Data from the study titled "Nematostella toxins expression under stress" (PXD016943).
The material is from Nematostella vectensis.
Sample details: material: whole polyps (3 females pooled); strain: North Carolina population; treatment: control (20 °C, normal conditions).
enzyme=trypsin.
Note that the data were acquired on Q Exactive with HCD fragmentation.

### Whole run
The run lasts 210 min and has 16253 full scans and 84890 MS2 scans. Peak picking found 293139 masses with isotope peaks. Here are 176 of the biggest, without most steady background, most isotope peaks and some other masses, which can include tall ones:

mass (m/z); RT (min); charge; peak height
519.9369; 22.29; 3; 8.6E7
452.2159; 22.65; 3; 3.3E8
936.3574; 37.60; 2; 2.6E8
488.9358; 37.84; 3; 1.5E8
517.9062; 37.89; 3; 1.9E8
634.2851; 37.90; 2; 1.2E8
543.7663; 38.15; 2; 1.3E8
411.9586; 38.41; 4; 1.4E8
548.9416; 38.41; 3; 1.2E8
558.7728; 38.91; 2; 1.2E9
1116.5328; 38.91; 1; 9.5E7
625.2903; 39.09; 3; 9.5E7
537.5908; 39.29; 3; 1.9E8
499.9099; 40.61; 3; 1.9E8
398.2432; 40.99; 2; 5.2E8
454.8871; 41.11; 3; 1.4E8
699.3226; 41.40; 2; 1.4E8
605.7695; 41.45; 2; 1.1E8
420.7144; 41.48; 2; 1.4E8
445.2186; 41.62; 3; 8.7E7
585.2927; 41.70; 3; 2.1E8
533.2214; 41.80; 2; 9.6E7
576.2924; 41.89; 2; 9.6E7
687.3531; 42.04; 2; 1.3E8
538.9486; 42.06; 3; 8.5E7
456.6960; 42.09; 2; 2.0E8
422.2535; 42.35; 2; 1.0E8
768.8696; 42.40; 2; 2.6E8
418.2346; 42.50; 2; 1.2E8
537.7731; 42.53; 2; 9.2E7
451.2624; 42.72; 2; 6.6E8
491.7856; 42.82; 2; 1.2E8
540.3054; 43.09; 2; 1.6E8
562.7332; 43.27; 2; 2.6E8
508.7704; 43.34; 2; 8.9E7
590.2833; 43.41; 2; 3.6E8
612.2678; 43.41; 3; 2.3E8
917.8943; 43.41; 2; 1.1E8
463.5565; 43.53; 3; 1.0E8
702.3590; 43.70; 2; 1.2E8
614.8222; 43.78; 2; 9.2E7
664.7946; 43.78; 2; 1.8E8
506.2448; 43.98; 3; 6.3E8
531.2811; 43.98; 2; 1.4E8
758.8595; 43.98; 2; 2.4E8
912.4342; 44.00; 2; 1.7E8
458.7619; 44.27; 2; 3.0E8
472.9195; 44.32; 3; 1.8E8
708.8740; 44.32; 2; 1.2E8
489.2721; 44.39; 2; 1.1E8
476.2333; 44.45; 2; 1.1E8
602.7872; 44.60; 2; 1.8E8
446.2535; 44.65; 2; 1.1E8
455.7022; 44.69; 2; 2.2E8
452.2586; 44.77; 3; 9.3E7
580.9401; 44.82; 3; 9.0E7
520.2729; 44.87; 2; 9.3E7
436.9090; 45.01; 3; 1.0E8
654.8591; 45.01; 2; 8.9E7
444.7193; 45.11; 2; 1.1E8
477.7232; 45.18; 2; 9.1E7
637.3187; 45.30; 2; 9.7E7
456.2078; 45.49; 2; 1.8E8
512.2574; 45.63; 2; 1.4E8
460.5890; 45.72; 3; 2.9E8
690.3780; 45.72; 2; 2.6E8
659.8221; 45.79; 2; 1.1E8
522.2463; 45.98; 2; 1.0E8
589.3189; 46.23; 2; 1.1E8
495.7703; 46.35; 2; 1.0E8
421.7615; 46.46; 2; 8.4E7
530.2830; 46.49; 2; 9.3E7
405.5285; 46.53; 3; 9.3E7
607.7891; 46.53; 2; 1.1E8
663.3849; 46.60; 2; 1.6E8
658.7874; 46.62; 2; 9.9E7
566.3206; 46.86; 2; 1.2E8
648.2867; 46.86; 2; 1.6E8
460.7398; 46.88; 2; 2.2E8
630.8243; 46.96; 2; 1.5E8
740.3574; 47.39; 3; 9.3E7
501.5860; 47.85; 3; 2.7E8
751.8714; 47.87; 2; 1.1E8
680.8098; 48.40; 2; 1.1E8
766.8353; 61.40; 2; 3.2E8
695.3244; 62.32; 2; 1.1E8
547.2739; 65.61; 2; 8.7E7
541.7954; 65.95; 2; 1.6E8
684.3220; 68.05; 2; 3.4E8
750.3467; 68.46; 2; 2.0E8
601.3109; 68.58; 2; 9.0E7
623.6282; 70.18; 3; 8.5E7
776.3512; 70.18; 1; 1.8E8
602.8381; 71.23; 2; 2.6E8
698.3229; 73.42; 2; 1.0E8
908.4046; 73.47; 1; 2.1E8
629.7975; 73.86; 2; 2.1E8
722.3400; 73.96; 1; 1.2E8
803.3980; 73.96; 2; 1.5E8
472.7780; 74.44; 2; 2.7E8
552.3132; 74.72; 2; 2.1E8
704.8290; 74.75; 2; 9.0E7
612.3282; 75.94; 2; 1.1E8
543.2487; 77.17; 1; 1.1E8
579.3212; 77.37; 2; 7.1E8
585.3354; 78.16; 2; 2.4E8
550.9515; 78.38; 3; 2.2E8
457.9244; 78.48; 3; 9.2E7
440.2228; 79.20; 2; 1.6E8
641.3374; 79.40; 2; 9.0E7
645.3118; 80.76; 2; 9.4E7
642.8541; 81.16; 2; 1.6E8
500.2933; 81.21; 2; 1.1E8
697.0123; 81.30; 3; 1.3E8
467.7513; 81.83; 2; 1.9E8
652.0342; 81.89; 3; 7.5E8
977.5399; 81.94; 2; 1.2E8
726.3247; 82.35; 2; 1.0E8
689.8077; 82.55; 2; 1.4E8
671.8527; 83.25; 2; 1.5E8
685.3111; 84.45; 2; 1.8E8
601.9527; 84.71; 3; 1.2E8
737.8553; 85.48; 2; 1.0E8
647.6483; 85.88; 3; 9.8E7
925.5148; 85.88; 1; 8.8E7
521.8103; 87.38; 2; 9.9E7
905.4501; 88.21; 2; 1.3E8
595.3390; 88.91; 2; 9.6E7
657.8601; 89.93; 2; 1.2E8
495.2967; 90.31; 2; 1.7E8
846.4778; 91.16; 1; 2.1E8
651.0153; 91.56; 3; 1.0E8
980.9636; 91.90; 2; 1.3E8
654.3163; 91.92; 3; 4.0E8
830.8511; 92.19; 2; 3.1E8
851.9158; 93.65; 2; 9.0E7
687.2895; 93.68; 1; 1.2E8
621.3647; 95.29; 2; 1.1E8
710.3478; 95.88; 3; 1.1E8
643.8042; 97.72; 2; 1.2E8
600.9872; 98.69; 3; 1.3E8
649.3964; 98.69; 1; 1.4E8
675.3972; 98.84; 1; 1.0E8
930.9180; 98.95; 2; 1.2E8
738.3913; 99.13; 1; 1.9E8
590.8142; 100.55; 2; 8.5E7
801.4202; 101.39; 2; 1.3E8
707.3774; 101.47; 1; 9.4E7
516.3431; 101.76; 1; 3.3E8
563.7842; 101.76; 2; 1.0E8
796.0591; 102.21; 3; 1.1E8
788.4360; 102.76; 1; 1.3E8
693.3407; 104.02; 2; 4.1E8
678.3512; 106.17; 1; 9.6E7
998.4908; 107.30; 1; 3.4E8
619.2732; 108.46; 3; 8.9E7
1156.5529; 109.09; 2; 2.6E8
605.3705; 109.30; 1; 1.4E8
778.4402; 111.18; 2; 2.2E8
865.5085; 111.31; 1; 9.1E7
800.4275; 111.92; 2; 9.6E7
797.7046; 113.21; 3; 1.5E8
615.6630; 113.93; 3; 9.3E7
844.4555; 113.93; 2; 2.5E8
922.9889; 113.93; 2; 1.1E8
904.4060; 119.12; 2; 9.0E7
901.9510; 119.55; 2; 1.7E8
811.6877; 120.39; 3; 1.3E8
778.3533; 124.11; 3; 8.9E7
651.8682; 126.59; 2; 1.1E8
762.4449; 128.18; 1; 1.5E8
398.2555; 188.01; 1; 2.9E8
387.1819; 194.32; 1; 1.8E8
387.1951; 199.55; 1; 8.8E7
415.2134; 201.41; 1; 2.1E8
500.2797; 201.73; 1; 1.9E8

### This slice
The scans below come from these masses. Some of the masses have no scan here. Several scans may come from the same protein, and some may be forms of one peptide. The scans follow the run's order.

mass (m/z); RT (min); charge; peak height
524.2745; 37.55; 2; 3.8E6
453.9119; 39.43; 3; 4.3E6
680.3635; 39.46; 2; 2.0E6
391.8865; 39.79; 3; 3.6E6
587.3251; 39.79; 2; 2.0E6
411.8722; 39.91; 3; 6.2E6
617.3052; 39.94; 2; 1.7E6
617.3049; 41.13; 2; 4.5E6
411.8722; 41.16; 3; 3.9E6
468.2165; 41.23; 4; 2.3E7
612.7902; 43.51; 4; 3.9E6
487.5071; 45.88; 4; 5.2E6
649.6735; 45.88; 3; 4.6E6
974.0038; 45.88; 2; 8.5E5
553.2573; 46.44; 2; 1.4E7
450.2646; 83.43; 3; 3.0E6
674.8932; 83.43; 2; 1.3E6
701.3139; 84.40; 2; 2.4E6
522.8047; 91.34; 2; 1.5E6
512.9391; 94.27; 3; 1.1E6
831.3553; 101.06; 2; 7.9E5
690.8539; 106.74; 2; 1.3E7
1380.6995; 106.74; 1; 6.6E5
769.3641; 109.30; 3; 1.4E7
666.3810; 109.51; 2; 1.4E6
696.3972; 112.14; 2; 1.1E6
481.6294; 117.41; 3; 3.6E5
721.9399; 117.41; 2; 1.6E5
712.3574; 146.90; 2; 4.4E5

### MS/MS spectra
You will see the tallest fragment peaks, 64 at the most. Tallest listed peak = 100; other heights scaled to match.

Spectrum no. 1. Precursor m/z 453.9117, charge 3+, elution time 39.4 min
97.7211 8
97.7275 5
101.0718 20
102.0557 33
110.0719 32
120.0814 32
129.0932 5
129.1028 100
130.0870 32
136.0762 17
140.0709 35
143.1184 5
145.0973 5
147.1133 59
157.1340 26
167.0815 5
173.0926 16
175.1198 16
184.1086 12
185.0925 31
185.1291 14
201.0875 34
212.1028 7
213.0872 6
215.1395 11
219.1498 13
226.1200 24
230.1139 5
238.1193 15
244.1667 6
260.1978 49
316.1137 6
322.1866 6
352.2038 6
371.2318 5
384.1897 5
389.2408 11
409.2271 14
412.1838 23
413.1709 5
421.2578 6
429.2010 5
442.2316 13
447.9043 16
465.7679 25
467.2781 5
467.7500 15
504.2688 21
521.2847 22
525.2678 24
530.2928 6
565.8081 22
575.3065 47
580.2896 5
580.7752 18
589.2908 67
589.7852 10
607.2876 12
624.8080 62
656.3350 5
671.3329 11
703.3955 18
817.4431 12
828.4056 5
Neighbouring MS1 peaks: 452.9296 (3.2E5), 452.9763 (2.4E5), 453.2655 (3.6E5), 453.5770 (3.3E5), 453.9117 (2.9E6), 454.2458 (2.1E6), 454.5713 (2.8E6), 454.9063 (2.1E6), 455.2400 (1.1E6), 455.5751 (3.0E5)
Best hit: QTAELNKADELK
Estimated probability: 99%
Source protein: Large ribosomal subunit protein uL13 (NEMVEDRAFT_v1g188032, A7SBZ8)
Fragment annotation:
y1-H2O: 129.1028
y1: 147.1133
y2: 260.1978
y5: 575.3065
E immonium: 102.0557
y1-NH3: 130.0870
y8^2: 465.7679
b5-H2O: 525.2678
b4-H2O: 412.1838
y10^2: 565.8081
y9-H2O^2: 521.2847
y4: 504.2688
a1: 101.0718
y6: 703.3955
prec-H2O^3: 447.9043
y7^2: 409.2271
y7: 817.4431
y3: 389.2408
b2-H2O: 212.1028
y9^2: 530.2928
int(ADE): 316.1137
b2-NH3: 213.0872
y6^2: 352.2038
int(ADEL): 429.2010
y3-H2O: 371.2318
b4-NH3: 413.1709
b2: 230.1139

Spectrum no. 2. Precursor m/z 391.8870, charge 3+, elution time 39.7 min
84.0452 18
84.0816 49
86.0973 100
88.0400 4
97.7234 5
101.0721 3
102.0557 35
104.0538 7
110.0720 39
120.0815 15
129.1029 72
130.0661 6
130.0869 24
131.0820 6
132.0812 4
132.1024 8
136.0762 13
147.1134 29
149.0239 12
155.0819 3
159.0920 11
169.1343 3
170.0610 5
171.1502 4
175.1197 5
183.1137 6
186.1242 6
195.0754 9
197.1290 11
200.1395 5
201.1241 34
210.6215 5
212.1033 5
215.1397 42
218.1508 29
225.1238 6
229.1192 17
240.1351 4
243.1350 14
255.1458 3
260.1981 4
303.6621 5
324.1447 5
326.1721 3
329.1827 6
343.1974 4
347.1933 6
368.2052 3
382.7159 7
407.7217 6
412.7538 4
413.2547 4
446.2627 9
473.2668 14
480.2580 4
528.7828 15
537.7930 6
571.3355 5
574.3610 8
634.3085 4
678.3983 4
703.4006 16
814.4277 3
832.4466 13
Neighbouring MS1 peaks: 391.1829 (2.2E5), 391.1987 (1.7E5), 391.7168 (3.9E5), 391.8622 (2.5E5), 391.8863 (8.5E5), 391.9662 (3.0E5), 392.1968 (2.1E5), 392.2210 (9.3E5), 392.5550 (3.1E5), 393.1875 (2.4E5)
Best hit: VELEEKVEAK
Estimated probability: 99%
Source protein: ADF-H domain-containing protein (NEMVEDRAFT_v1g236760, A7RYS8)
Fragment annotation:
L/I immonium: 86.0973
y1-H2O: 129.1029
K-NH3 immonium: 84.0816
int(EL-CO): 215.1397
E immonium: 102.0557
a2: 201.1241
y2: 218.1508
y1: 147.1134
y1-NH3: 130.0869
E-H2O immonium: 84.0452
b2: 229.1192
y6: 703.4006
y9-H2O^2: 528.7828
y8^2: 473.2668
int(EL): 243.1350
y7: 832.4466
y4: 446.2627
y5: 574.3610
y9^2: 537.7930
y7-H2O^2: 407.7217
int(EL-H2O): 225.1238
y3-H2O: 329.1827
y3: 347.1933
y2-H2O: 200.1395
y6-H2O^2: 343.1974
y7-H2O: 814.4277

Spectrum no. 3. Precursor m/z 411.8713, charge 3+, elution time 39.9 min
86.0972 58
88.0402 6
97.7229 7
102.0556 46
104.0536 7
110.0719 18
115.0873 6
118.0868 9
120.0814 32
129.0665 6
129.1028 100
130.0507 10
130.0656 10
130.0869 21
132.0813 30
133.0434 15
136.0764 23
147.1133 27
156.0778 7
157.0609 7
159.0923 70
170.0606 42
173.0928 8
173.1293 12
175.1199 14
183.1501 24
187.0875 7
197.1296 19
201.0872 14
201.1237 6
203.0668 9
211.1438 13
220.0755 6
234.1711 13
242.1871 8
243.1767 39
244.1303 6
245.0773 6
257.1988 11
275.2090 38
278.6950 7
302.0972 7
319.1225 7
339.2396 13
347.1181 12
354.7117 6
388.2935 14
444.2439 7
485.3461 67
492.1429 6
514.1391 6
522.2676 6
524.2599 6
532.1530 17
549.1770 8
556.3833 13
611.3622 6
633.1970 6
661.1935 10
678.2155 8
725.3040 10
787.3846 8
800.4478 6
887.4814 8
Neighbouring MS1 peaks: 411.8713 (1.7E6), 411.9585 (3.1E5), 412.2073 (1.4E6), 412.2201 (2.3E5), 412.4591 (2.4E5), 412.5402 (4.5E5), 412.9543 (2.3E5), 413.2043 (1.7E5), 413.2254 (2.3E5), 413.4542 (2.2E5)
Best hit: WC[Carbamidomethyl]SDEAPIKK
Estimated probability: 99%
Source protein: ADF-H domain-containing protein (NEMVEDRAFT_v1g236760, A7RYS8)
Fragment annotation:
y1-H2O: 129.1028
W immonium: 159.0923
y4: 485.3461
L/I immonium: 86.0972
E immonium: 102.0556
y4^2: 243.1767
y2: 275.2090
y1: 147.1133
y1-NH3: 130.0869
C(cam) immonium: 133.0434
y3: 388.2935
int(PIK): 339.2396
y5: 556.3833
b2: 347.1181
y2-H2O: 257.1988
b5: 678.2155
b4: 549.1770
y8: 887.4814
y5^2: 278.6950
y8^2: 444.2439
a2: 319.1225
y7: 800.4478
y9^2: 524.2599
D immonium: 88.0402
int(C[Carbamidomethyl]SDE): 492.1429

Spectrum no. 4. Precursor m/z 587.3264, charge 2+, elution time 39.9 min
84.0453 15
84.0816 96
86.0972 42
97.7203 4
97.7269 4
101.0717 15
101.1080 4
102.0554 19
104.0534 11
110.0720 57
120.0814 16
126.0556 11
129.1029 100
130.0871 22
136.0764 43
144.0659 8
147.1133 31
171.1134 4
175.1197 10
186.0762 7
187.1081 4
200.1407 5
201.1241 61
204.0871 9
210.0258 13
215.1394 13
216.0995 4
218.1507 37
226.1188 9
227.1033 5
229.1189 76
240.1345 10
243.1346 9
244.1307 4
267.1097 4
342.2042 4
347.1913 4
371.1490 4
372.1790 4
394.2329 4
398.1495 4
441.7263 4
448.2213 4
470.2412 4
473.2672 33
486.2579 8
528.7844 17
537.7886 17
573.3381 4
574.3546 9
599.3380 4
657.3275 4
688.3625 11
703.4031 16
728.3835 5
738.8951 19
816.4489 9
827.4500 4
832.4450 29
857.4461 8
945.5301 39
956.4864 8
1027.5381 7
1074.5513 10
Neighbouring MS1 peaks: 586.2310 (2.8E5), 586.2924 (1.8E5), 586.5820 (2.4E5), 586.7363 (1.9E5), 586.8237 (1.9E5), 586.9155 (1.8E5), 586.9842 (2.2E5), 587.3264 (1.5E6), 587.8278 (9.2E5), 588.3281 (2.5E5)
Same neutral mass as scan 2, at another charge and at about the same time. The peaks in common include that scan's y1, y2, y3, y5, y6, y7, y8^2 and y9^2.
Best hit: VELEEKVEAK
Estimated probability: 99%
Source protein: ADF-H domain-containing protein (NEMVEDRAFT_v1g236760, A7RYS8)
Fragment annotation:
y1-H2O: 129.1029
K-NH3 immonium: 84.0816
b2: 229.1189
a2: 201.1241
L/I immonium: 86.0972
y8: 945.5301
y2: 218.1507
y8^2: 473.2672
y1: 147.1133
y7: 832.4450
y1-NH3: 130.0871
E immonium: 102.0554
y9-H2O^2: 528.7844
y9^2: 537.7886
y6: 703.4031
E-H2O immonium: 84.0453
int(EL-CO): 215.1394
y9: 1074.5513
y5: 574.3546
int(EL): 243.1346
b8: 956.4864
int(EEKV): 486.2579
b9: 1027.5381
b6: 728.3835
y2-H2O: 200.1407
K immonium: 101.1080
int(ELE): 372.1790
b8-NH3^2: 470.2412
b7: 827.4500
b3: 342.2042
y3: 347.1913

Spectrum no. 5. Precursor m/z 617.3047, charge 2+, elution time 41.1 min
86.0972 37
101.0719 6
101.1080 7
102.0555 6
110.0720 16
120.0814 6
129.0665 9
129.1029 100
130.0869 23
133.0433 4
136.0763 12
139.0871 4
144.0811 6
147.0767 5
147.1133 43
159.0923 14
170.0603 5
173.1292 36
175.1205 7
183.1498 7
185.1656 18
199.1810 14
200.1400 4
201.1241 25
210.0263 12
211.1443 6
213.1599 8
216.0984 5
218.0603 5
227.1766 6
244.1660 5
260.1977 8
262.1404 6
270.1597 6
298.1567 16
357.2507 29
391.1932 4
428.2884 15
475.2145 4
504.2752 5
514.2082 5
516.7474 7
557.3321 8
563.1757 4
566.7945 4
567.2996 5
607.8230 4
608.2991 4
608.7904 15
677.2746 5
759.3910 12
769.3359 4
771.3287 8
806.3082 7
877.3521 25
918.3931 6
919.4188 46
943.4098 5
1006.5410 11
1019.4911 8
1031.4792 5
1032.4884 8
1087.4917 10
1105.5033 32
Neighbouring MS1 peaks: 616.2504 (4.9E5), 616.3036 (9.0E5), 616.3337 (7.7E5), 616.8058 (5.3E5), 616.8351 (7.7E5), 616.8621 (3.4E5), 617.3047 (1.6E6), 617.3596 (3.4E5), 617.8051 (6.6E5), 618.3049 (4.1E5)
Best hit: KWC[Carbamidomethyl]SDEAPIK
Estimated probability: 99%
Source protein: ADF-H domain-containing protein (NEMVEDRAFT_v1g236760, A7RYS8)
Fragment annotation:
y1-H2O: 129.1029
y8: 919.4188
y1: 147.1133
L/I immonium: 86.0972
y9: 1105.5033
y3: 357.2507
b7: 877.3521
y1-NH3: 130.0869
b2-NH3: 298.1567
prec-NH3^2: 608.7904
y4: 428.2884
W immonium: 159.0923
y7: 759.3910
b9: 1087.4917
y5: 557.3321
y2: 260.1977
int(PI-CO): 183.1498
a1: 101.1080
int(PI): 211.1443
E immonium: 102.0555
b5: 677.2746
C(cam) immonium: 133.0433
prec-H2O^2: 608.2991
b3: 475.2145

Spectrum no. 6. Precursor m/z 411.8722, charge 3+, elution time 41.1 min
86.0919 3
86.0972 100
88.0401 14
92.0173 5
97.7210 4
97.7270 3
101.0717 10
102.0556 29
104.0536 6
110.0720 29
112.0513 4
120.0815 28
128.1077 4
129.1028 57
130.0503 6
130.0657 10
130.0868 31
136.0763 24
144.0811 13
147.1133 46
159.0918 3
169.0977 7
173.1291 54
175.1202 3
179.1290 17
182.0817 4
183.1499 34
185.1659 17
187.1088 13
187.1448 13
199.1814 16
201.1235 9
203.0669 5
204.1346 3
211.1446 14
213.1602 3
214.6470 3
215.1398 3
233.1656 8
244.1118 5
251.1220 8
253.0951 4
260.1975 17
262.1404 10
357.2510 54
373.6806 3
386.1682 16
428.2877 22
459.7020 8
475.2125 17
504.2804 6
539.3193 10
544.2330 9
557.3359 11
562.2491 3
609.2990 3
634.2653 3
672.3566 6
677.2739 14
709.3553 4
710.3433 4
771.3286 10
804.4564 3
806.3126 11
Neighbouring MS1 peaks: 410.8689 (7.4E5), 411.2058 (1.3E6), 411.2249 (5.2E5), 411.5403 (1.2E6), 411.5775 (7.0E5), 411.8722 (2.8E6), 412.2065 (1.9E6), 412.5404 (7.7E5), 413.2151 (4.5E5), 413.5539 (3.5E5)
The same neutral mass as scan 5, at another charge and at about the same time. The peaks in common include that scan's b3, b5, y1, y2, y3, y4 and y5.
Best hit: KWC[Carbamidomethyl]SDEAPIK
Estimated probability: 99%
Source protein: ADF-H domain-containing protein (NEMVEDRAFT_v1g236760, A7RYS8)
Fragment annotation:
L/I immonium: 86.0972
y1-H2O: 129.1028
y3: 357.2510
y1: 147.1133
int(PI-CO): 183.1499
y1-NH3: 130.0868
E immonium: 102.0556
y4: 428.2877
y3^2: 179.1290
y2: 260.1975
b3: 475.2125
b5: 677.2739
D immonium: 88.0401
int(PI): 211.1446
b6: 806.3126
y5: 557.3359
y5-H2O: 539.3193
b4-H2O: 544.2330
int(AP): 169.0977
y6: 672.3566
int(SD): 203.0669
b4: 562.2491
W immonium: 159.0918
y4^2: 214.6470

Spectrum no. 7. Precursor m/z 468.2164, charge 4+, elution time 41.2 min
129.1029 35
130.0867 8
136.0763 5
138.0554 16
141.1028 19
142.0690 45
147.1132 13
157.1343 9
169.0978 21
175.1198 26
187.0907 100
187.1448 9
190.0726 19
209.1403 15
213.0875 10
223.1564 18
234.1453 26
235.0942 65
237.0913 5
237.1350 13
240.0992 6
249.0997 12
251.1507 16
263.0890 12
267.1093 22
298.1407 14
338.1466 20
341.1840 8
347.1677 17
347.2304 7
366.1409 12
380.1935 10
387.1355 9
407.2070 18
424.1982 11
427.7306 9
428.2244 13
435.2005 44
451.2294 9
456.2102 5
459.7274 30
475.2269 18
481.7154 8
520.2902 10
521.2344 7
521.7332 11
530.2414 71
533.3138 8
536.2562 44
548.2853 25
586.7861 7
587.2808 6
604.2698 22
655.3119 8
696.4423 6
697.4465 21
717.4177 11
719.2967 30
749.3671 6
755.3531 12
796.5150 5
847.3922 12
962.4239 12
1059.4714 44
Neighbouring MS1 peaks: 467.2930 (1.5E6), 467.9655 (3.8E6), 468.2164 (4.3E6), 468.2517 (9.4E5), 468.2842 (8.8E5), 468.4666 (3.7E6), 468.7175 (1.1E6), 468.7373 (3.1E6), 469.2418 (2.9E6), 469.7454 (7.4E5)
Best hit: unknown

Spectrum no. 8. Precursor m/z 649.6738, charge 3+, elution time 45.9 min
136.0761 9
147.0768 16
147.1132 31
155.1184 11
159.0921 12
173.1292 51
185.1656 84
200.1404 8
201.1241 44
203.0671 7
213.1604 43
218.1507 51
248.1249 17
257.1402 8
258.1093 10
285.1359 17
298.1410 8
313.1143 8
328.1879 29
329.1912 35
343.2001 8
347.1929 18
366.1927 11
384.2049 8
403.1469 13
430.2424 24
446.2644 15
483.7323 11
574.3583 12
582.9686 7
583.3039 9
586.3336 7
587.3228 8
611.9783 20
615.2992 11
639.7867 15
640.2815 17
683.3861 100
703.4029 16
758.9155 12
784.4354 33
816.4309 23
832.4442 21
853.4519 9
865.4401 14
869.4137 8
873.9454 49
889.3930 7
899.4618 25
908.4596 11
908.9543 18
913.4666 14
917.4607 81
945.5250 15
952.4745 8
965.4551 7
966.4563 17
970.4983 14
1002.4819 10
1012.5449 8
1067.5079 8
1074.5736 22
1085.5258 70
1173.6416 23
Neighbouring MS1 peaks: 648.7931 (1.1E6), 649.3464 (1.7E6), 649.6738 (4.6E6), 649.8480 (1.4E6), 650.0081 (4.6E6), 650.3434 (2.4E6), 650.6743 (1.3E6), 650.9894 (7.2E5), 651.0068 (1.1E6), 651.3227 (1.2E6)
Relative to scan 2, this peptide measures about 773.36 Da heavier. The peaks in common include scan 2's y1, y2, y3, y4, y5, y6 and y7. Moved by the same mass: that scan's b2 to 1002.4819 (b9 here).
Best hit: LSDDNTKVELEEKVEAK
Estimated probability: 99%
Source protein: ADF-H domain-containing protein (NEMVEDRAFT_v1g236760, A7RYS8)
Fragment annotation:
y16^2: 917.4607
y2: 218.1507
a2: 173.1292
y15^2: 873.9454
b2: 201.1241
y1: 147.1132
y14^2: 816.4309
y10: 1173.6416
y9: 1074.5736
y7: 832.4442
y16^3: 611.9783
y3: 347.1929
y16-NH3^2: 908.9543
y6: 703.4029
y4: 446.2644
y8: 945.5250
y13^2: 758.9155
y5: 574.3583
y16-H2O^2: 908.4596
b9: 1002.4819
y15^3 M+1: 583.3039
y2-H2O: 200.1404
y10^2: 587.3228
y6-H2O^2: 343.2001
b3-H2O: 298.1410
int(SD): 203.0671
y15^3: 582.9686

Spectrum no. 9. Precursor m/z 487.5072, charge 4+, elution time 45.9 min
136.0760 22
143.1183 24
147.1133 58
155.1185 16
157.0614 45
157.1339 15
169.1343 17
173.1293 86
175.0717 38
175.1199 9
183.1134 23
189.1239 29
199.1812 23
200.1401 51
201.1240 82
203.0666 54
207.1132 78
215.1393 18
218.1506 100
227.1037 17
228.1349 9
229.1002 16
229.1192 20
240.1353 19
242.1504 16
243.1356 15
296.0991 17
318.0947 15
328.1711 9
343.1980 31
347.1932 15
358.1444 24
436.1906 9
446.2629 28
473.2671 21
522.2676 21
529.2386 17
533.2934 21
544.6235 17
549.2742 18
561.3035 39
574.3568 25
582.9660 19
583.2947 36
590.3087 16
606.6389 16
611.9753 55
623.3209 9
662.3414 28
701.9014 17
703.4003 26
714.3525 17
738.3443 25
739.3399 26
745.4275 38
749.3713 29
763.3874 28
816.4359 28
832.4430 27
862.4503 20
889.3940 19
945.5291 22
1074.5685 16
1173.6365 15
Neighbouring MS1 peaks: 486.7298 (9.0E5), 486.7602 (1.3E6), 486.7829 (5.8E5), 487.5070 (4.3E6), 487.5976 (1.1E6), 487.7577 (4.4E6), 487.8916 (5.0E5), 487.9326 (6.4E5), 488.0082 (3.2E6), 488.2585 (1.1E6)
Same neutral mass as scan 8, at another charge and at about the same time. The peaks in common include that scan's y6, y7, y8, y9, y10, y14^2, y15^3 and y16^3.
Best hit: LSDDNTKVELEEKVEAK
Estimated probability: 99%
Source protein: ADF-H domain-containing protein (NEMVEDRAFT_v1g236760, A7RYS8)
Fragment annotation:
y2: 218.1506
a2: 173.1293
b2: 201.1240
y1: 147.1133
y16^3: 611.9753
int(SD): 203.0666
y2-H2O: 200.1401
int(SD-CO): 175.0717
y6-H2O^2: 343.1980
y4: 446.2629
y14^2: 816.4359
y7: 832.4430
y6: 703.4003
y5: 574.3568
b2-H2O: 183.1134
y8: 945.5291
y8^2: 473.2671
int(VE): 229.1192
y15^3: 582.9660
int(EL-CO): 215.1393
b10-H2O^2: 549.2742
y14^3: 544.6235
y12^2: 701.9014
y9: 1074.5685
int(SDD): 318.0947
int(EL): 243.1356
y3: 347.1932
y10: 1173.6365

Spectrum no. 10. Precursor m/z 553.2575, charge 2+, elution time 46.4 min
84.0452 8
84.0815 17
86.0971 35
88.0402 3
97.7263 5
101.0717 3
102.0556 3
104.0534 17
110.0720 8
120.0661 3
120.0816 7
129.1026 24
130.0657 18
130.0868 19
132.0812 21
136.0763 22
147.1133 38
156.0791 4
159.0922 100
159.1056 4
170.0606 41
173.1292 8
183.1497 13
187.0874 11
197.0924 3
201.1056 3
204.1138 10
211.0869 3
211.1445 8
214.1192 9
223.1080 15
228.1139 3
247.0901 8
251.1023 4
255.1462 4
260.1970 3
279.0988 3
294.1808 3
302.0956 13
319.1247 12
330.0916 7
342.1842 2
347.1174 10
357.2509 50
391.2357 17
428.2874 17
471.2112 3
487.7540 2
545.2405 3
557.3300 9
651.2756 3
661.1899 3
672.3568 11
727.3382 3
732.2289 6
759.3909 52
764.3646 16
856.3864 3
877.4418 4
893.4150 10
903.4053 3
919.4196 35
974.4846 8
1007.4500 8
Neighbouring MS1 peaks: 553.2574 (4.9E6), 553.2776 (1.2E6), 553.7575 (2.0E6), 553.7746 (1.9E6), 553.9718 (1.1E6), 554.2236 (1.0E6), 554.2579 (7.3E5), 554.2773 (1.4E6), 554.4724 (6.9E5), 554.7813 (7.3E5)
Relative to scan 3, this peptide measures about 128.09 Da lighter. The peaks in common include that scan's b2 and y1. Moved by the same mass: scan 3's y3 to 260.1970 (y2 here), y4 to 357.2509 (y3 here), y5 to 428.2874 (y4 here), y7 to 672.3568 (y6 here), y8 to 759.3909 (y7 here).
Best hit: WC[Carbamidomethyl]SDEAPIK
Estimated probability: 99%
Source protein: ADF-H domain-containing protein (NEMVEDRAFT_v1g236760, A7RYS8)
Fragment annotation:
W immonium: 159.0922
y7: 759.3909
y3: 357.2509
y1: 147.1133
L/I immonium: 86.0971
y8: 919.4196
y1-H2O: 129.1026
y1-NH3: 130.0868
K-NH3 immonium: 84.0815
y4: 428.2874
int(PI-CO): 183.1497
a2: 319.1247
y6: 672.3568
b2: 347.1174
y5: 557.3300
E-H2O immonium: 84.0452
int(PI): 211.1445
y2: 260.1970
E immonium: 102.0556
D immonium: 88.0402

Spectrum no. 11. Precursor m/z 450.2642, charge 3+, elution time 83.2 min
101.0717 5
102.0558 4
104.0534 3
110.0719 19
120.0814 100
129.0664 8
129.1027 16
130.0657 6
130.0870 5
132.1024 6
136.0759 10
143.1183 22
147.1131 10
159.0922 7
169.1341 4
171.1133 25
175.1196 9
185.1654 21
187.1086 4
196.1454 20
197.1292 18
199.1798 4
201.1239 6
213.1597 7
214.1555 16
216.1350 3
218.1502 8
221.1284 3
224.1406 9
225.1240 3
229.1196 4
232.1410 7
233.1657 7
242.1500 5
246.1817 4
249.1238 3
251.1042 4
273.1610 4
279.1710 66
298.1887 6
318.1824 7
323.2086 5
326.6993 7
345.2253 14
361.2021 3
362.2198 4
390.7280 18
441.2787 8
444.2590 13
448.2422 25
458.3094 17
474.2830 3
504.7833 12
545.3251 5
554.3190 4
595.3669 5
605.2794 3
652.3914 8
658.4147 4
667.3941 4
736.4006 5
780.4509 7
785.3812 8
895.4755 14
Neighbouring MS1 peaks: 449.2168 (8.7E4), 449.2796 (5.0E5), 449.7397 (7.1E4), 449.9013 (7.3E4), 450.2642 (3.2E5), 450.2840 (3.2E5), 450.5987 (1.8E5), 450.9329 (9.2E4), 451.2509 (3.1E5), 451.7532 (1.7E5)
Best hit: QIVIDGAGHLLGR
Estimated probability: 99%
Source protein: Large ribosomal subunit protein uL13 (NEMVEDRAFT_v1g188032, A7SBZ8)
Fragment annotation:
y9^2: 448.2422
H immonium: 110.0719
y8^2: 390.7280
y4: 458.3094
a2: 214.1555
y9: 895.4755
y3: 345.2253
prec-H2O^3: 444.2590
y10^2: 504.7833
y1: 175.1196
b2-H2O: 224.1406
y4-NH3: 441.2787
y6: 652.3914
y8: 780.4509
y6-NH3^2: 318.1824
y6^2: 326.6993
y2: 232.1410
y5^2: 298.1887
y5: 595.3669
a1: 101.0717
b3-H2O: 323.2086
b8-H2O: 736.4006
b2: 242.1500
y7^2: 362.2198
y11^2: 554.3190
b2-NH3: 225.1240

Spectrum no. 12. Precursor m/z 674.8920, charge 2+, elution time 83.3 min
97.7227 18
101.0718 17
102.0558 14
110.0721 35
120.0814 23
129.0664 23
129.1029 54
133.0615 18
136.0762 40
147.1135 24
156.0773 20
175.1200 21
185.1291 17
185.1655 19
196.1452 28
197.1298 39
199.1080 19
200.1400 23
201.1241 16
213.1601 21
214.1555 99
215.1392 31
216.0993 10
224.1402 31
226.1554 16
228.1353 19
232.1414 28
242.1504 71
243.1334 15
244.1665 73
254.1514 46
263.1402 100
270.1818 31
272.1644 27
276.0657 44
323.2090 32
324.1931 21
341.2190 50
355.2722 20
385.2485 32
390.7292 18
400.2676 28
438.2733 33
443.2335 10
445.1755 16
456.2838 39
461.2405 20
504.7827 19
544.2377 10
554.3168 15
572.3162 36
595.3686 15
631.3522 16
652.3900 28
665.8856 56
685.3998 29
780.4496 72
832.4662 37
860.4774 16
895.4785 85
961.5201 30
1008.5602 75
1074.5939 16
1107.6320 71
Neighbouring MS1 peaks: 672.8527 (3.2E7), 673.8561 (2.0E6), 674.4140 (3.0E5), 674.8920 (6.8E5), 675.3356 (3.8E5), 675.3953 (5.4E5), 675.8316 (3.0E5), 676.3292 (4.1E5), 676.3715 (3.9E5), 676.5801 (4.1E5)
The same neutral mass as scan 11, at another charge and at about the same time. Recurring here: that scan's y2, y5, y6, y8, y8^2, y9, y10^2 and y11^2.
Best hit: QIVIDGAGHLLGR
Estimated probability: 99%
Source protein: Large ribosomal subunit protein uL13 (NEMVEDRAFT_v1g188032, A7SBZ8)
Fragment annotation:
a2: 214.1555
y9: 895.4785
y10: 1008.5602
y8: 780.4496
y11: 1107.6320
b2: 242.1504
prec-H2O^2: 665.8856
b3: 341.2190
H immonium: 110.0721
b3-H2O: 323.2090
b2-H2O: 224.1402
y6: 652.3900
y2: 232.1414
int(GA): 129.0664
int(IV): 213.1601
b3-NH3: 324.1931
y1: 175.1200
int(IV-CO): 185.1655
y10^2: 504.7827
y8^2: 390.7292
a1: 101.0718
y11^2: 554.3168
y5: 595.3686

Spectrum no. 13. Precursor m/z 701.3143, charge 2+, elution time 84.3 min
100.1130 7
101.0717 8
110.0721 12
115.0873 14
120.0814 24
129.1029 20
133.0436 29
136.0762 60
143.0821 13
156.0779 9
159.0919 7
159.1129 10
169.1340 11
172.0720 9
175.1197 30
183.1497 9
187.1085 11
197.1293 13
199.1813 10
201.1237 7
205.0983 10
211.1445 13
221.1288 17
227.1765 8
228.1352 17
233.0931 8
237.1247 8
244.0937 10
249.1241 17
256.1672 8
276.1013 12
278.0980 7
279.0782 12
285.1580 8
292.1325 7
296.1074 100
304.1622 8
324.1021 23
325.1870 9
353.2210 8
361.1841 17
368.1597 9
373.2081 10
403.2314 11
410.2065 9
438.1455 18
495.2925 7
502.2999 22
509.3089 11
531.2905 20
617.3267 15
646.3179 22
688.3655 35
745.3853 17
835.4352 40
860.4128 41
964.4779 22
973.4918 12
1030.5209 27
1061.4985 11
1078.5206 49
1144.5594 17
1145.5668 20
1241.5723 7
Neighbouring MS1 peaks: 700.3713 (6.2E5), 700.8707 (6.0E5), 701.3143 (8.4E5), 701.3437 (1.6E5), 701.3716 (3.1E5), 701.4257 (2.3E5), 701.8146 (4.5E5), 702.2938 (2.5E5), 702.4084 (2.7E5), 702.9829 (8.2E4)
Best hit: C[Carbamidomethyl]YNEFADVVER
Estimated probability: 99%
Source protein: ADF-H domain-containing protein (NEMVEDRAFT_v1g236760, A7RYS8)
Fragment annotation:
a2: 296.1074
Y immonium: 136.0762
y9: 1078.5206
y7: 835.4352
y6: 688.3655
y1: 175.1197
a1: 133.0436
F immonium: 120.0814
b2: 324.1021
y8: 964.4779
y4: 502.2999
b3: 438.1455
y5: 617.3267
y3: 403.2314
y9-NH3: 1061.4985
int(NE): 244.0937
y2: 304.1622

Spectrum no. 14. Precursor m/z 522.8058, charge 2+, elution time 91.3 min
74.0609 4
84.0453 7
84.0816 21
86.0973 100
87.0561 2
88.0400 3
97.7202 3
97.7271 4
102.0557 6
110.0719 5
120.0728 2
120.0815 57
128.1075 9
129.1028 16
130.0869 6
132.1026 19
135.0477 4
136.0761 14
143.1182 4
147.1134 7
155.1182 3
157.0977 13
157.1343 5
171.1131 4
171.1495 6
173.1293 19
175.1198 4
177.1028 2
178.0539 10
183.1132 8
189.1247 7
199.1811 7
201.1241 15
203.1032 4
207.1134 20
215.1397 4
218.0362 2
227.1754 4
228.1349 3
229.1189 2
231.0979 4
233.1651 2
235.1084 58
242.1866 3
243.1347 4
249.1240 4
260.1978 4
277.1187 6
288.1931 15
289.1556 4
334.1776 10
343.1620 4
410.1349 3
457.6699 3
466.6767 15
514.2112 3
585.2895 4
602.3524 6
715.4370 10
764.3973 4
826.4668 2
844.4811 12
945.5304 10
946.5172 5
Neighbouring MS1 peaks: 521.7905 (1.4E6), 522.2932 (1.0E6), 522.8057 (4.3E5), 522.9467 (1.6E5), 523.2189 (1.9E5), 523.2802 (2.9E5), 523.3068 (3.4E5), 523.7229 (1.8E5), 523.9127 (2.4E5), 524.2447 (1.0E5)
Best hit: VTELDNLLK
Estimated probability: 99%
Source protein: Proteasome activator complex subunit 3 (NEMVEDRAFT_v1g180943, A7RQX5)
Fragment annotation:
L/I immonium: 86.0973
K-NH3 immonium: 84.0816
a2: 173.1293
y1-H2O: 129.1028
b2: 201.1241
y7: 844.4811
y6: 715.4370
y8: 945.5304
b2-H2O: 183.1132
y1: 147.1134
E-H2O immonium: 84.0453
y5: 602.3524
y1-NH3: 130.0869
E immonium: 102.0557
int(LDN): 343.1620
T immonium: 74.0609
y2: 260.1978
D immonium: 88.0400
y2-H2O: 242.1866
N immonium: 87.0561
y7-H2O: 826.4668

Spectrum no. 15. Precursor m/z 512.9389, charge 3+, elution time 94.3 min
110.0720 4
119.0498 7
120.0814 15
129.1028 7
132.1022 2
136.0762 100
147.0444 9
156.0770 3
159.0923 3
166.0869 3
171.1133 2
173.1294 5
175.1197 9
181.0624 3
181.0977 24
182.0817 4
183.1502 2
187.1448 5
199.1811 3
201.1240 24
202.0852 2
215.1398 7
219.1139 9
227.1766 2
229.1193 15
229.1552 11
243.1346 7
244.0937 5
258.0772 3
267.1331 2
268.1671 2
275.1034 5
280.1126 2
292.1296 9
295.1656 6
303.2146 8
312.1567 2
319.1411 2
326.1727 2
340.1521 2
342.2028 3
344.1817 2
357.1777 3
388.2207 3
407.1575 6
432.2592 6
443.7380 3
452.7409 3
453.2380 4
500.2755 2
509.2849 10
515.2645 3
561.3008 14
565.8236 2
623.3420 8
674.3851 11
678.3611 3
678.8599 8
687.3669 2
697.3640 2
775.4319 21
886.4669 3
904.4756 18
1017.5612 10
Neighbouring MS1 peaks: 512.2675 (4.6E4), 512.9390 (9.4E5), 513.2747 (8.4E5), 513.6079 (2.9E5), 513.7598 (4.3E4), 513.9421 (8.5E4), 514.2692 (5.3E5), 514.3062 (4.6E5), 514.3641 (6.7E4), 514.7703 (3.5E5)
Best hit: YQDILETLEEKR
Estimated probability: 99%
Source protein: Large ribosomal subunit protein uL13 (NEMVEDRAFT_v1g188032, A7SBZ8)
Fragment annotation:
Y immonium: 136.0762
int(DI-CO): 201.1240
y6: 775.4319
y7: 904.4756
int(DI): 229.1193
y4: 561.3008
y5: 674.3851
y8: 1017.5612
y8^2: 509.2849
b2: 292.1296
y1: 175.1197
y11-NH3^2: 678.8599
y2: 303.2146
y10^2: 623.3420
int(LE): 243.1346
int(TL): 215.1398
b3: 407.1575
y3: 432.2592
int(TL-CO): 187.1448
int(QD): 244.0937
b2-NH3: 275.1034
int(DIL): 342.2028
y6^2: 388.2207
int(IL-CO): 199.1811
y7^2: 452.7409
y7-H2O: 886.4669
y7-H2O^2: 443.7380
y11-H2O^2: 678.3611
int(QDI): 357.1777
int(LET): 344.1817
int(LET-H2O): 326.1727
y9^2: 565.8236
int(IL): 227.1766
y8-H2O^2: 500.2755
y11^2: 687.3669

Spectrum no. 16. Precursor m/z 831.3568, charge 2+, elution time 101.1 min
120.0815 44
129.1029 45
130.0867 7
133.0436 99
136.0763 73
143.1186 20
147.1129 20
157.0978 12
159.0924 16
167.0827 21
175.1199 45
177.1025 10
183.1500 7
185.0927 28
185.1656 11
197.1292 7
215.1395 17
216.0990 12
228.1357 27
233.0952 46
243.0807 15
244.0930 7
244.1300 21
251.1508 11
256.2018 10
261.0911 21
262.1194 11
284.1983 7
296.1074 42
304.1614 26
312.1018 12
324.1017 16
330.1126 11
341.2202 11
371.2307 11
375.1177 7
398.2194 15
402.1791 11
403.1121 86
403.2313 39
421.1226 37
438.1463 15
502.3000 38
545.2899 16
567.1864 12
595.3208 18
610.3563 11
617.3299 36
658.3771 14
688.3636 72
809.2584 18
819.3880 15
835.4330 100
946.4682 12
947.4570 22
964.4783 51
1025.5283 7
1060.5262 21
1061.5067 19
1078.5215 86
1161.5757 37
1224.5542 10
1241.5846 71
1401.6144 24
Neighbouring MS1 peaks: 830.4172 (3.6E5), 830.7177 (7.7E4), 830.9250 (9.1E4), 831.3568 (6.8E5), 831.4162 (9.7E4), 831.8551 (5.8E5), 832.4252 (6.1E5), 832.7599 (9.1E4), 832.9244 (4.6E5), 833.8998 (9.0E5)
Against scan 13, this peptide measures about 260.09 Da heavier. The peaks in common include scan 13's y2, y3, y4, y5, y6, y7, y8 and y9.
Best hit: EMC[Carbamidomethyl]YNEFADVVER
Estimated probability: 99%
Source protein: ADF-H domain-containing protein (NEMVEDRAFT_v1g236760, A7RYS8)
Fragment annotation:
y7: 835.4330
C(cam) immonium: 133.0436
y9: 1078.5215
b3-H2O: 403.1121
Y immonium: 136.0763
y6: 688.3636
y10: 1241.5846
y8: 964.4783
a2: 233.0952
y1: 175.1199
F immonium: 120.0815
int(C[Carbamidomethyl]Y-CO): 296.1074
y3: 403.2313
y4: 502.3000
b3: 421.1226
y5: 617.3299
y2: 304.1614
y11: 1401.6144
y8-NH3: 947.4570
b2: 261.0911
b6-H2O: 809.2584
int(C[Carbamidomethyl]Y): 324.1017
int(C[Carbamidomethyl]YN): 438.1463
b2-H2O: 243.0807
int(NE-CO): 216.0990
y8-H2O: 946.4682
int(C[Carbamidomethyl]YNE): 567.1864
y10-NH3: 1224.5542
int(NE): 244.0930

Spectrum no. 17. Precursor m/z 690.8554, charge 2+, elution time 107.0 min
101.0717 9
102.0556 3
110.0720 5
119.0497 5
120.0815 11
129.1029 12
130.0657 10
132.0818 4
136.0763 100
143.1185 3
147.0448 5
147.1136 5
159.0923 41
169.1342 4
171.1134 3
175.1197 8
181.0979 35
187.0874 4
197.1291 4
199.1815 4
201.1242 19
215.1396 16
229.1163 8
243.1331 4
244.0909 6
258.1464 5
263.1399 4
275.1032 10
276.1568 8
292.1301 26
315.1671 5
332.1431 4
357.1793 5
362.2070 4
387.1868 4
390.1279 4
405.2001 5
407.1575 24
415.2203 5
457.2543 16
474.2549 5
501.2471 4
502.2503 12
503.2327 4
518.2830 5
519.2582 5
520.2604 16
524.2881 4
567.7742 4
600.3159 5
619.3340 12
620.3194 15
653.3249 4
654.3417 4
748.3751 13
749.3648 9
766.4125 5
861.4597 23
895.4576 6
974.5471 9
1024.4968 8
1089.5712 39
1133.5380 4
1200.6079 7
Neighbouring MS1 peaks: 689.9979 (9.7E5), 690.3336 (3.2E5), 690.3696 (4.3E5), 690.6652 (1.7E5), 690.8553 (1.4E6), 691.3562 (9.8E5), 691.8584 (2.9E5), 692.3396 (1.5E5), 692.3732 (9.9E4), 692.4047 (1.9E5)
Compared with scan 15, this peptide measures about 156.10 Da lighter. Recurring here: that scan's b2 and b3. Moved by the same mass: scan 15's y2 to 147.1136 (y1 here), y3 to 276.1568 (y2 here), y4 to 405.2001 (y3 here), y5 to 518.2830 (y4 here), y6 to 619.3340 (y5 here).
Best hit: YQDILETLEEK
Estimated probability: 99%
Source protein: Large ribosomal subunit protein uL13 (NEMVEDRAFT_v1g188032, A7SBZ8)
Fragment annotation:
Y immonium: 136.0763
y9: 1089.5712
b2: 292.1301
b3: 407.1575
y7: 861.4597
int(TL): 215.1396
y6: 748.3751
y1-H2O: 129.1029
y5: 619.3340
b2-NH3: 275.1032
y8: 974.5471
Q immonium: 101.0717
y2: 276.1568
y10-NH3: 1200.6079
y2-H2O: 258.1464
y4: 518.2830
y1: 147.1136
y10-H2O^2: 600.3159
y3: 405.2001
int(QDI): 357.1793
int(TL-H2O): 197.1291
int(LE): 243.1331
b3-NH3: 390.1279
y3-H2O: 387.1868
E immonium: 102.0556

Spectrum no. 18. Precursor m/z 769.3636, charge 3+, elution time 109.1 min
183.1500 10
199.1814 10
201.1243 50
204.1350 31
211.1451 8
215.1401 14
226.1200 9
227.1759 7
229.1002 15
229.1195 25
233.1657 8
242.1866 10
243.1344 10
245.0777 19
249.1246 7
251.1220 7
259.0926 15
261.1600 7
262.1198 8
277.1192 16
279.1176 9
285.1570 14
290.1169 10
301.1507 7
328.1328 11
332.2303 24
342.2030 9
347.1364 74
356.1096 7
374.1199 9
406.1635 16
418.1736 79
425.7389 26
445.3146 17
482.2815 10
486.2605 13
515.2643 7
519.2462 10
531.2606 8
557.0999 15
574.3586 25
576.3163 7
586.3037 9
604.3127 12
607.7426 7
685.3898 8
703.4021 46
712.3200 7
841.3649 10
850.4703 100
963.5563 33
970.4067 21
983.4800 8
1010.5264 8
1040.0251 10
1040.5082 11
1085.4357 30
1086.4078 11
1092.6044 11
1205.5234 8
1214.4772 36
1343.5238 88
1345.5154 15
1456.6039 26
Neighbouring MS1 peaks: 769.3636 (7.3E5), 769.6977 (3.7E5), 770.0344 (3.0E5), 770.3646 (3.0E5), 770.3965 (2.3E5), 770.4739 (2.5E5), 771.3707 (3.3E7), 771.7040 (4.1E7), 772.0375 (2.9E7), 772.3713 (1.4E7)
Best hit: C[Pyro-carbamidomethyl]LANNREEDEEIFEELKGK
Estimated probability: 70%
Source protein: ADF-H domain-containing protein (NEMVEDRAFT_v1g236760, A7RYS8), if the peptide is right
Fragment annotation:
y7: 850.4703
b11: 1343.5238
y6: 703.4021
b10: 1214.4772
y8: 963.5563
y2: 204.1350
b9: 1085.4357
b12: 1456.6039
y7^2: 425.7389
y5: 574.3586
y3: 332.2303
b8: 970.4067
int(ED): 245.0777
y4: 445.3146
int(FEE): 406.1635
int(FE): 277.1192
int(EE): 259.0926
a2: 229.1002
int(EI-CO): 215.1401
b3: 328.1328
y9: 1092.6044
int(EI): 243.1344
int(EEIF): 519.2462
int(LK): 242.1866
b7: 841.3649
y8^2: 482.2815
int(EED): 374.1199
y6-H2O: 685.3898
int(IF-CO): 233.1657
b10^2: 607.7426
int(FE-CO): 249.1246
b6: 712.3200
int(IF): 261.1600
int(EED-H2O): 356.1096

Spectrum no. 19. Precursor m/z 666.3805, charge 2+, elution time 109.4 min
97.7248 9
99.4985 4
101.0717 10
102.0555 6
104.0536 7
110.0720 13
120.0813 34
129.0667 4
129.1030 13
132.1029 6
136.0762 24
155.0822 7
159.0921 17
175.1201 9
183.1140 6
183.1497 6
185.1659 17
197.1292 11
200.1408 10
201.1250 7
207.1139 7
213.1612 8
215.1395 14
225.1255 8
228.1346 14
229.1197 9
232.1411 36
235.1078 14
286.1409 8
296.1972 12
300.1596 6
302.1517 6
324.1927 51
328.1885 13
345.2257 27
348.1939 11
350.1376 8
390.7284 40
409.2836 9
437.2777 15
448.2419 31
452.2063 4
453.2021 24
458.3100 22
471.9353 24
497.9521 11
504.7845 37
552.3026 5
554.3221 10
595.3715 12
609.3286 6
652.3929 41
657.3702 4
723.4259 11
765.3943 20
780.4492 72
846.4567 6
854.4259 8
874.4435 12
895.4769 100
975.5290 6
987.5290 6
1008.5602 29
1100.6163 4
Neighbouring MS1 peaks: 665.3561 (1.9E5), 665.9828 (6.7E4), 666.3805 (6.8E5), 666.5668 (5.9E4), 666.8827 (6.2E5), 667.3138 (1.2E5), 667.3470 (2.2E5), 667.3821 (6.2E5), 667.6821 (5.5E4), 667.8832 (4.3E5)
Relative to scan 12, this peptide measures about 17.02 Da lighter. The peaks in common include scan 12's y5, y6, y8, y8^2, y9, y10, y10^2 and y11^2. Moved by the same mass: that scan's b2 to 225.1255, b3 to 324.1927.
Best hit: [Gln->pyro-Glu]-QIVIDGAGHLLGR
Estimated probability: 99%
Source protein: Large ribosomal subunit protein uL13 (NEMVEDRAFT_v1g188032, A7SBZ8)
Fragment annotation:
y9: 895.4769
y8: 780.4492
b3: 324.1927
y6: 652.3929
y8^2: 390.7284
y10^2: 504.7845
y2: 232.1411
y9^2: 448.2419
y10: 1008.5602
y3: 345.2257
y4: 458.3100
int(IV-CO): 185.1659
b4: 437.2777
H immonium: 110.0720
int(VID): 328.1885
b9: 874.4435
a3: 296.1972
y5: 595.3715
y7: 723.4259
a2: 197.1292
Q immonium: 101.0717
y11^2: 554.3221
int(ID): 229.1197
y1: 175.1201
a4: 409.2836
int(IDG): 286.1409
int(IV): 213.1612
b2: 225.1255
int(ID-CO): 201.1250
b2-H2O: 207.1139
b6: 609.3286
b10: 987.5290
b5: 552.3026
prec-H2O^2: 657.3702
int(GA): 129.0667
b11: 1100.6163

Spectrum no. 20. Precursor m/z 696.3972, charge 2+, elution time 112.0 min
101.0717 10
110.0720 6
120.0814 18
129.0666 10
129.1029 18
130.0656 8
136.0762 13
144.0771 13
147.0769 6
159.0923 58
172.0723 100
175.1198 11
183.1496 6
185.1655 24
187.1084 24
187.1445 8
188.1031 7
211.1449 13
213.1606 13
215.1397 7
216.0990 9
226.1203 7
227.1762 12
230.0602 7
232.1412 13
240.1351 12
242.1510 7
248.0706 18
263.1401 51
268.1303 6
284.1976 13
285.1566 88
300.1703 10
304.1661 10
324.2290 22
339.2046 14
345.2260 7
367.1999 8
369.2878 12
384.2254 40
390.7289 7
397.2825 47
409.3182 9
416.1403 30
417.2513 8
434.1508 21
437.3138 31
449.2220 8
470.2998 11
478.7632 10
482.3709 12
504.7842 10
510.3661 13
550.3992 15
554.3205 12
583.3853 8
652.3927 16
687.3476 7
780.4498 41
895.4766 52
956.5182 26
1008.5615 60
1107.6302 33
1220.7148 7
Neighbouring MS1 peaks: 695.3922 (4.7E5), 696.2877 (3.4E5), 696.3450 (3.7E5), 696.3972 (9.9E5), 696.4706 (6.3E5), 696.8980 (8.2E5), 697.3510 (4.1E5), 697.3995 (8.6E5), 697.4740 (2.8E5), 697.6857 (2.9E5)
Relative to scan 11, the neutral mass is about 43.01 Da heavier. Recurring here: scan 11's y2, y3, y6, y8, y8^2, y9, y10^2 and y11^2. Moved by the same mass: that scan's b2 to 285.1566.
Best hit: [Carbamyl]-QIVIDGAGHLLGR
Estimated probability: 85%
Source protein: Large ribosomal subunit protein uL13 (NEMVEDRAFT_v1g188032, A7SBZ8)
Fragment annotation:
b1: 172.0723
b2: 285.1566
y10: 1008.5615
y9: 895.4766
y8: 780.4498
b3: 384.2254
y11: 1107.6302
int(IV-CO): 185.1655
y6: 652.3927
y2: 232.1412
int(IV): 213.1606
int(LLG): 284.1976
a1: 144.0771
y11^2: 554.3205
int(LL): 227.1762
y1: 175.1198
Q immonium: 101.0717
y10^2: 504.7842
int(GA): 129.0666
b3-NH3: 367.1999
y3: 345.2260
y12: 1220.7148
y8^2: 390.7289
H immonium: 110.0720
b2-NH3: 268.1303

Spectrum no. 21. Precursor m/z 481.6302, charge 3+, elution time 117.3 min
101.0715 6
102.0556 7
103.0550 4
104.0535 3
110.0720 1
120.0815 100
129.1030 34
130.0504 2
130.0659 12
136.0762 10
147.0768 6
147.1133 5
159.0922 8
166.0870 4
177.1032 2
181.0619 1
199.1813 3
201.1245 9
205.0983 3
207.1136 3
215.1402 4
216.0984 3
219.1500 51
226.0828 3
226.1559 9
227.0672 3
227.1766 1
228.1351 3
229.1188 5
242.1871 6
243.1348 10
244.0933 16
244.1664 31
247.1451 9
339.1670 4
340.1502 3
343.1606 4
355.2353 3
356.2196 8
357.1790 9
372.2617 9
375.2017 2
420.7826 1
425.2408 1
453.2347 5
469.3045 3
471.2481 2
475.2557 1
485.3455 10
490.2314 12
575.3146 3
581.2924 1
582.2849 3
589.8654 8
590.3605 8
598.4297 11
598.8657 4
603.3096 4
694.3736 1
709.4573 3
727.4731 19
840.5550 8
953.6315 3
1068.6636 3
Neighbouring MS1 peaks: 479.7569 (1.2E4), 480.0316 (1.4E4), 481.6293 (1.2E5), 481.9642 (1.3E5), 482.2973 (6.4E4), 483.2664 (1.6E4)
Best hit: FVQDIIELLKPK
Estimated probability: 99%
Source protein: Proteasome activator complex subunit 3 (NEMVEDRAFT_v1g180943, A7RQX5)
Fragment annotation:
F immonium: 120.0815
a2: 219.1500
y1-H2O: 129.1030
y2: 244.1664
y6: 727.4731
int(QD): 244.0933
b4: 490.2314
y5: 598.4297
int(IE): 243.1348
y4: 485.3455
b2: 247.1451
y3: 372.2617
int(DI-CO): 201.1245
int(QDI): 357.1790
y2-H2O: 226.1559
y10-NH3^2: 590.3605
y10-H2O^2: 589.8654
y7: 840.5550
int(IIE): 356.2196
E immonium: 102.0556
int(LK): 242.1871
Q immonium: 101.0715
y1: 147.1133
int(DI): 229.1188
int(IE-CO): 215.1402
b5: 603.3096
y10^2: 598.8657
int(VQD): 343.1606
y3-NH3: 355.2353
y6-H2O: 709.4573
int(VQ): 228.1351
int(IIEL): 469.3045
y9: 1068.6636
int(QD-CO): 216.0984
int(II-CO): 199.1813
y8: 953.6315
int(DIIE): 471.2481
b3: 375.2017
int(II): 227.1766
y7^2: 420.7826

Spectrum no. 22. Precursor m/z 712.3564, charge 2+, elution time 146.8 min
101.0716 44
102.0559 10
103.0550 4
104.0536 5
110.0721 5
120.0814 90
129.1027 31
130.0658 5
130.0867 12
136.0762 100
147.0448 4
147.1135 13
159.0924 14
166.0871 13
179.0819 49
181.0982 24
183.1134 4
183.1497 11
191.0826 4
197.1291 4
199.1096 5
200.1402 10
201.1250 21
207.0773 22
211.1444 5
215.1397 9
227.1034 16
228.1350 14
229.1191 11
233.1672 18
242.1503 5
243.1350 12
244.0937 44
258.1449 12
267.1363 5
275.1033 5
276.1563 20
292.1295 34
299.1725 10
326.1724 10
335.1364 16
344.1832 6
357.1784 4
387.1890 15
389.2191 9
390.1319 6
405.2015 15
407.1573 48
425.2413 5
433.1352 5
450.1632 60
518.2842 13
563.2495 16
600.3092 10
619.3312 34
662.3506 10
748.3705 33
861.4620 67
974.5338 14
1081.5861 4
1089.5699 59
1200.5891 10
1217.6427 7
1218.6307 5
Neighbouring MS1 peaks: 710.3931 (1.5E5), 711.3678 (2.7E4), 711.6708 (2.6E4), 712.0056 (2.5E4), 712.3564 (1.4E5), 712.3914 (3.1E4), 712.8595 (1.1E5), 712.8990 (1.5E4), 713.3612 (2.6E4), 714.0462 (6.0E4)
Relative to scan 17, the neutral mass is about 43.00 Da heavier. The peaks in common include scan 17's y2, y3, y4, y5, y6, y7, y8 and y9. Shifted by that mass: scan 17's b2 to 335.1364, b3 to 450.1632.
Best hit: [Carbamyl]-YQDILETLEEK
Estimated probability: 90%
Source protein: Large ribosomal subunit protein uL13 (NEMVEDRAFT_v1g188032, A7SBZ8)
Fragment annotation:
Y immonium: 136.0762
y7: 861.4620
b3: 450.1632
y9: 1089.5699
a1: 179.0819
int(QD): 244.0937
Q immonium: 101.0716
y5: 619.3312
y6: 748.3705
y1-H2O: 129.1027
b1: 207.0773
int(DI-CO): 201.1250
y2: 276.1563
b2: 335.1364
b4: 563.2495
y3-H2O: 387.1890
y3: 405.2015
y8: 974.5338
y4: 518.2842
y1: 147.1135
y2-H2O: 258.1449
y1-NH3: 130.0867
int(LE): 243.1350
int(DI): 229.1191
int(LET-H2O): 326.1724
y10-H2O^2: 600.3092
E immonium: 102.0559
int(TL): 215.1397
y10: 1217.6427
int(LET): 344.1832
b3-NH3: 433.1352
int(QDI): 357.1784
int(TL-H2O): 197.1291

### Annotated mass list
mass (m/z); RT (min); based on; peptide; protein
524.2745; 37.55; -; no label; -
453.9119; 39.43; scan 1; QTAELNKADELK; Large ribosomal subunit protein uL13 (A7SBZ8)
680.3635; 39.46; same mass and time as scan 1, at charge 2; QTAELNKADELK; Large ribosomal subunit protein uL13 (A7SBZ8)
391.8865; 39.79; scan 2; VELEEKVEAK; ADF-H domain-containing protein (A7RYS8)
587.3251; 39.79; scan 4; VELEEKVEAK; ADF-H domain-containing protein (A7RYS8)
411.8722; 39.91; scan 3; WC[Carbamidomethyl]SDEAPIKK; ADF-H domain-containing protein (A7RYS8)
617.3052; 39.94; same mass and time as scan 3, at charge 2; WC[Carbamidomethyl]SDEAPIKK; ADF-H domain-containing protein (A7RYS8)
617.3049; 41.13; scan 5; KWC[Carbamidomethyl]SDEAPIK; ADF-H domain-containing protein (A7RYS8)
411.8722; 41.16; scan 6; KWC[Carbamidomethyl]SDEAPIK; ADF-H domain-containing protein (A7RYS8)
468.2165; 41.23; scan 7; no label; -
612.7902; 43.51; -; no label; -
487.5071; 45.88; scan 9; LSDDNTKVELEEKVEAK; ADF-H domain-containing protein (A7RYS8)
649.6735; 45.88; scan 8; LSDDNTKVELEEKVEAK; ADF-H domain-containing protein (A7RYS8)
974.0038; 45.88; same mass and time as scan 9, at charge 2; LSDDNTKVELEEKVEAK; ADF-H domain-containing protein (A7RYS8)
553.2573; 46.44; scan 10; WC[Carbamidomethyl]SDEAPIK; ADF-H domain-containing protein (A7RYS8)
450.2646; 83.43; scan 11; QIVIDGAGHLLGR; Large ribosomal subunit protein uL13 (A7SBZ8)
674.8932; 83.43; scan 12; QIVIDGAGHLLGR; Large ribosomal subunit protein uL13 (A7SBZ8)
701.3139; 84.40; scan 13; C[Carbamidomethyl]YNEFADVVER; ADF-H domain-containing protein (A7RYS8)
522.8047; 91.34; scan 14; VTELDNLLK; Proteasome activator complex subunit 3 (A7RQX5)
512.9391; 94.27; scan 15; YQDILETLEEKR; Large ribosomal subunit protein uL13 (A7SBZ8)
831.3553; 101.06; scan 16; EMC[Carbamidomethyl]YNEFADVVER; ADF-H domain-containing protein (A7RYS8)
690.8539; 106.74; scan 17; YQDILETLEEK; Large ribosomal subunit protein uL13 (A7SBZ8)
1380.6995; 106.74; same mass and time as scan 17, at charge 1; YQDILETLEEK; Large ribosomal subunit protein uL13 (A7SBZ8)
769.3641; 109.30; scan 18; C[Pyro-carbamidomethyl]LANNREEDEEIFEELKGK (uncertain); ADF-H domain-containing protein (A7RYS8), if the peptide is right
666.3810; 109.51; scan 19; [Gln->pyro-Glu]-QIVIDGAGHLLGR; Large ribosomal subunit protein uL13 (A7SBZ8)
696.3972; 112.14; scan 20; [Carbamyl]-QIVIDGAGHLLGR; Large ribosomal subunit protein uL13 (A7SBZ8)
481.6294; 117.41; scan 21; FVQDIIELLKPK; Proteasome activator complex subunit 3 (A7RQX5)
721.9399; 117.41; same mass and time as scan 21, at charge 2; FVQDIIELLKPK; Proteasome activator complex subunit 3 (A7RQX5)
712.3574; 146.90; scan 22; [Carbamyl]-YQDILETLEEK; Large ribosomal subunit protein uL13 (A7SBZ8)

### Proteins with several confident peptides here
- Scans 1, 11, 12, 15, 17, 19, 20 and 22: 4 peptides of Large ribosomal subunit protein uL13 (NEMVEDRAFT_v1g188032, A7SBZ8). These scans cover residues 6-18, 149-160 and 179-190 of its 201 residues.
- Scans 2, 3, 4, 5, 6, 8, 9, 10, 13 and 16: 7 peptides of ADF-H domain-containing protein (NEMVEDRAFT_v1g236760, A7RYS8). These scans cover residues 40-56, 105-115 and 144-156 of its 156 residues. Scan 18 may belong here too.
- Scans 14 and 21: 2 peptides of Proteasome activator complex subunit 3 (NEMVEDRAFT_v1g180943, A7RQX5). These scans cover residues 29-37 and 89-100 of its 229 residues.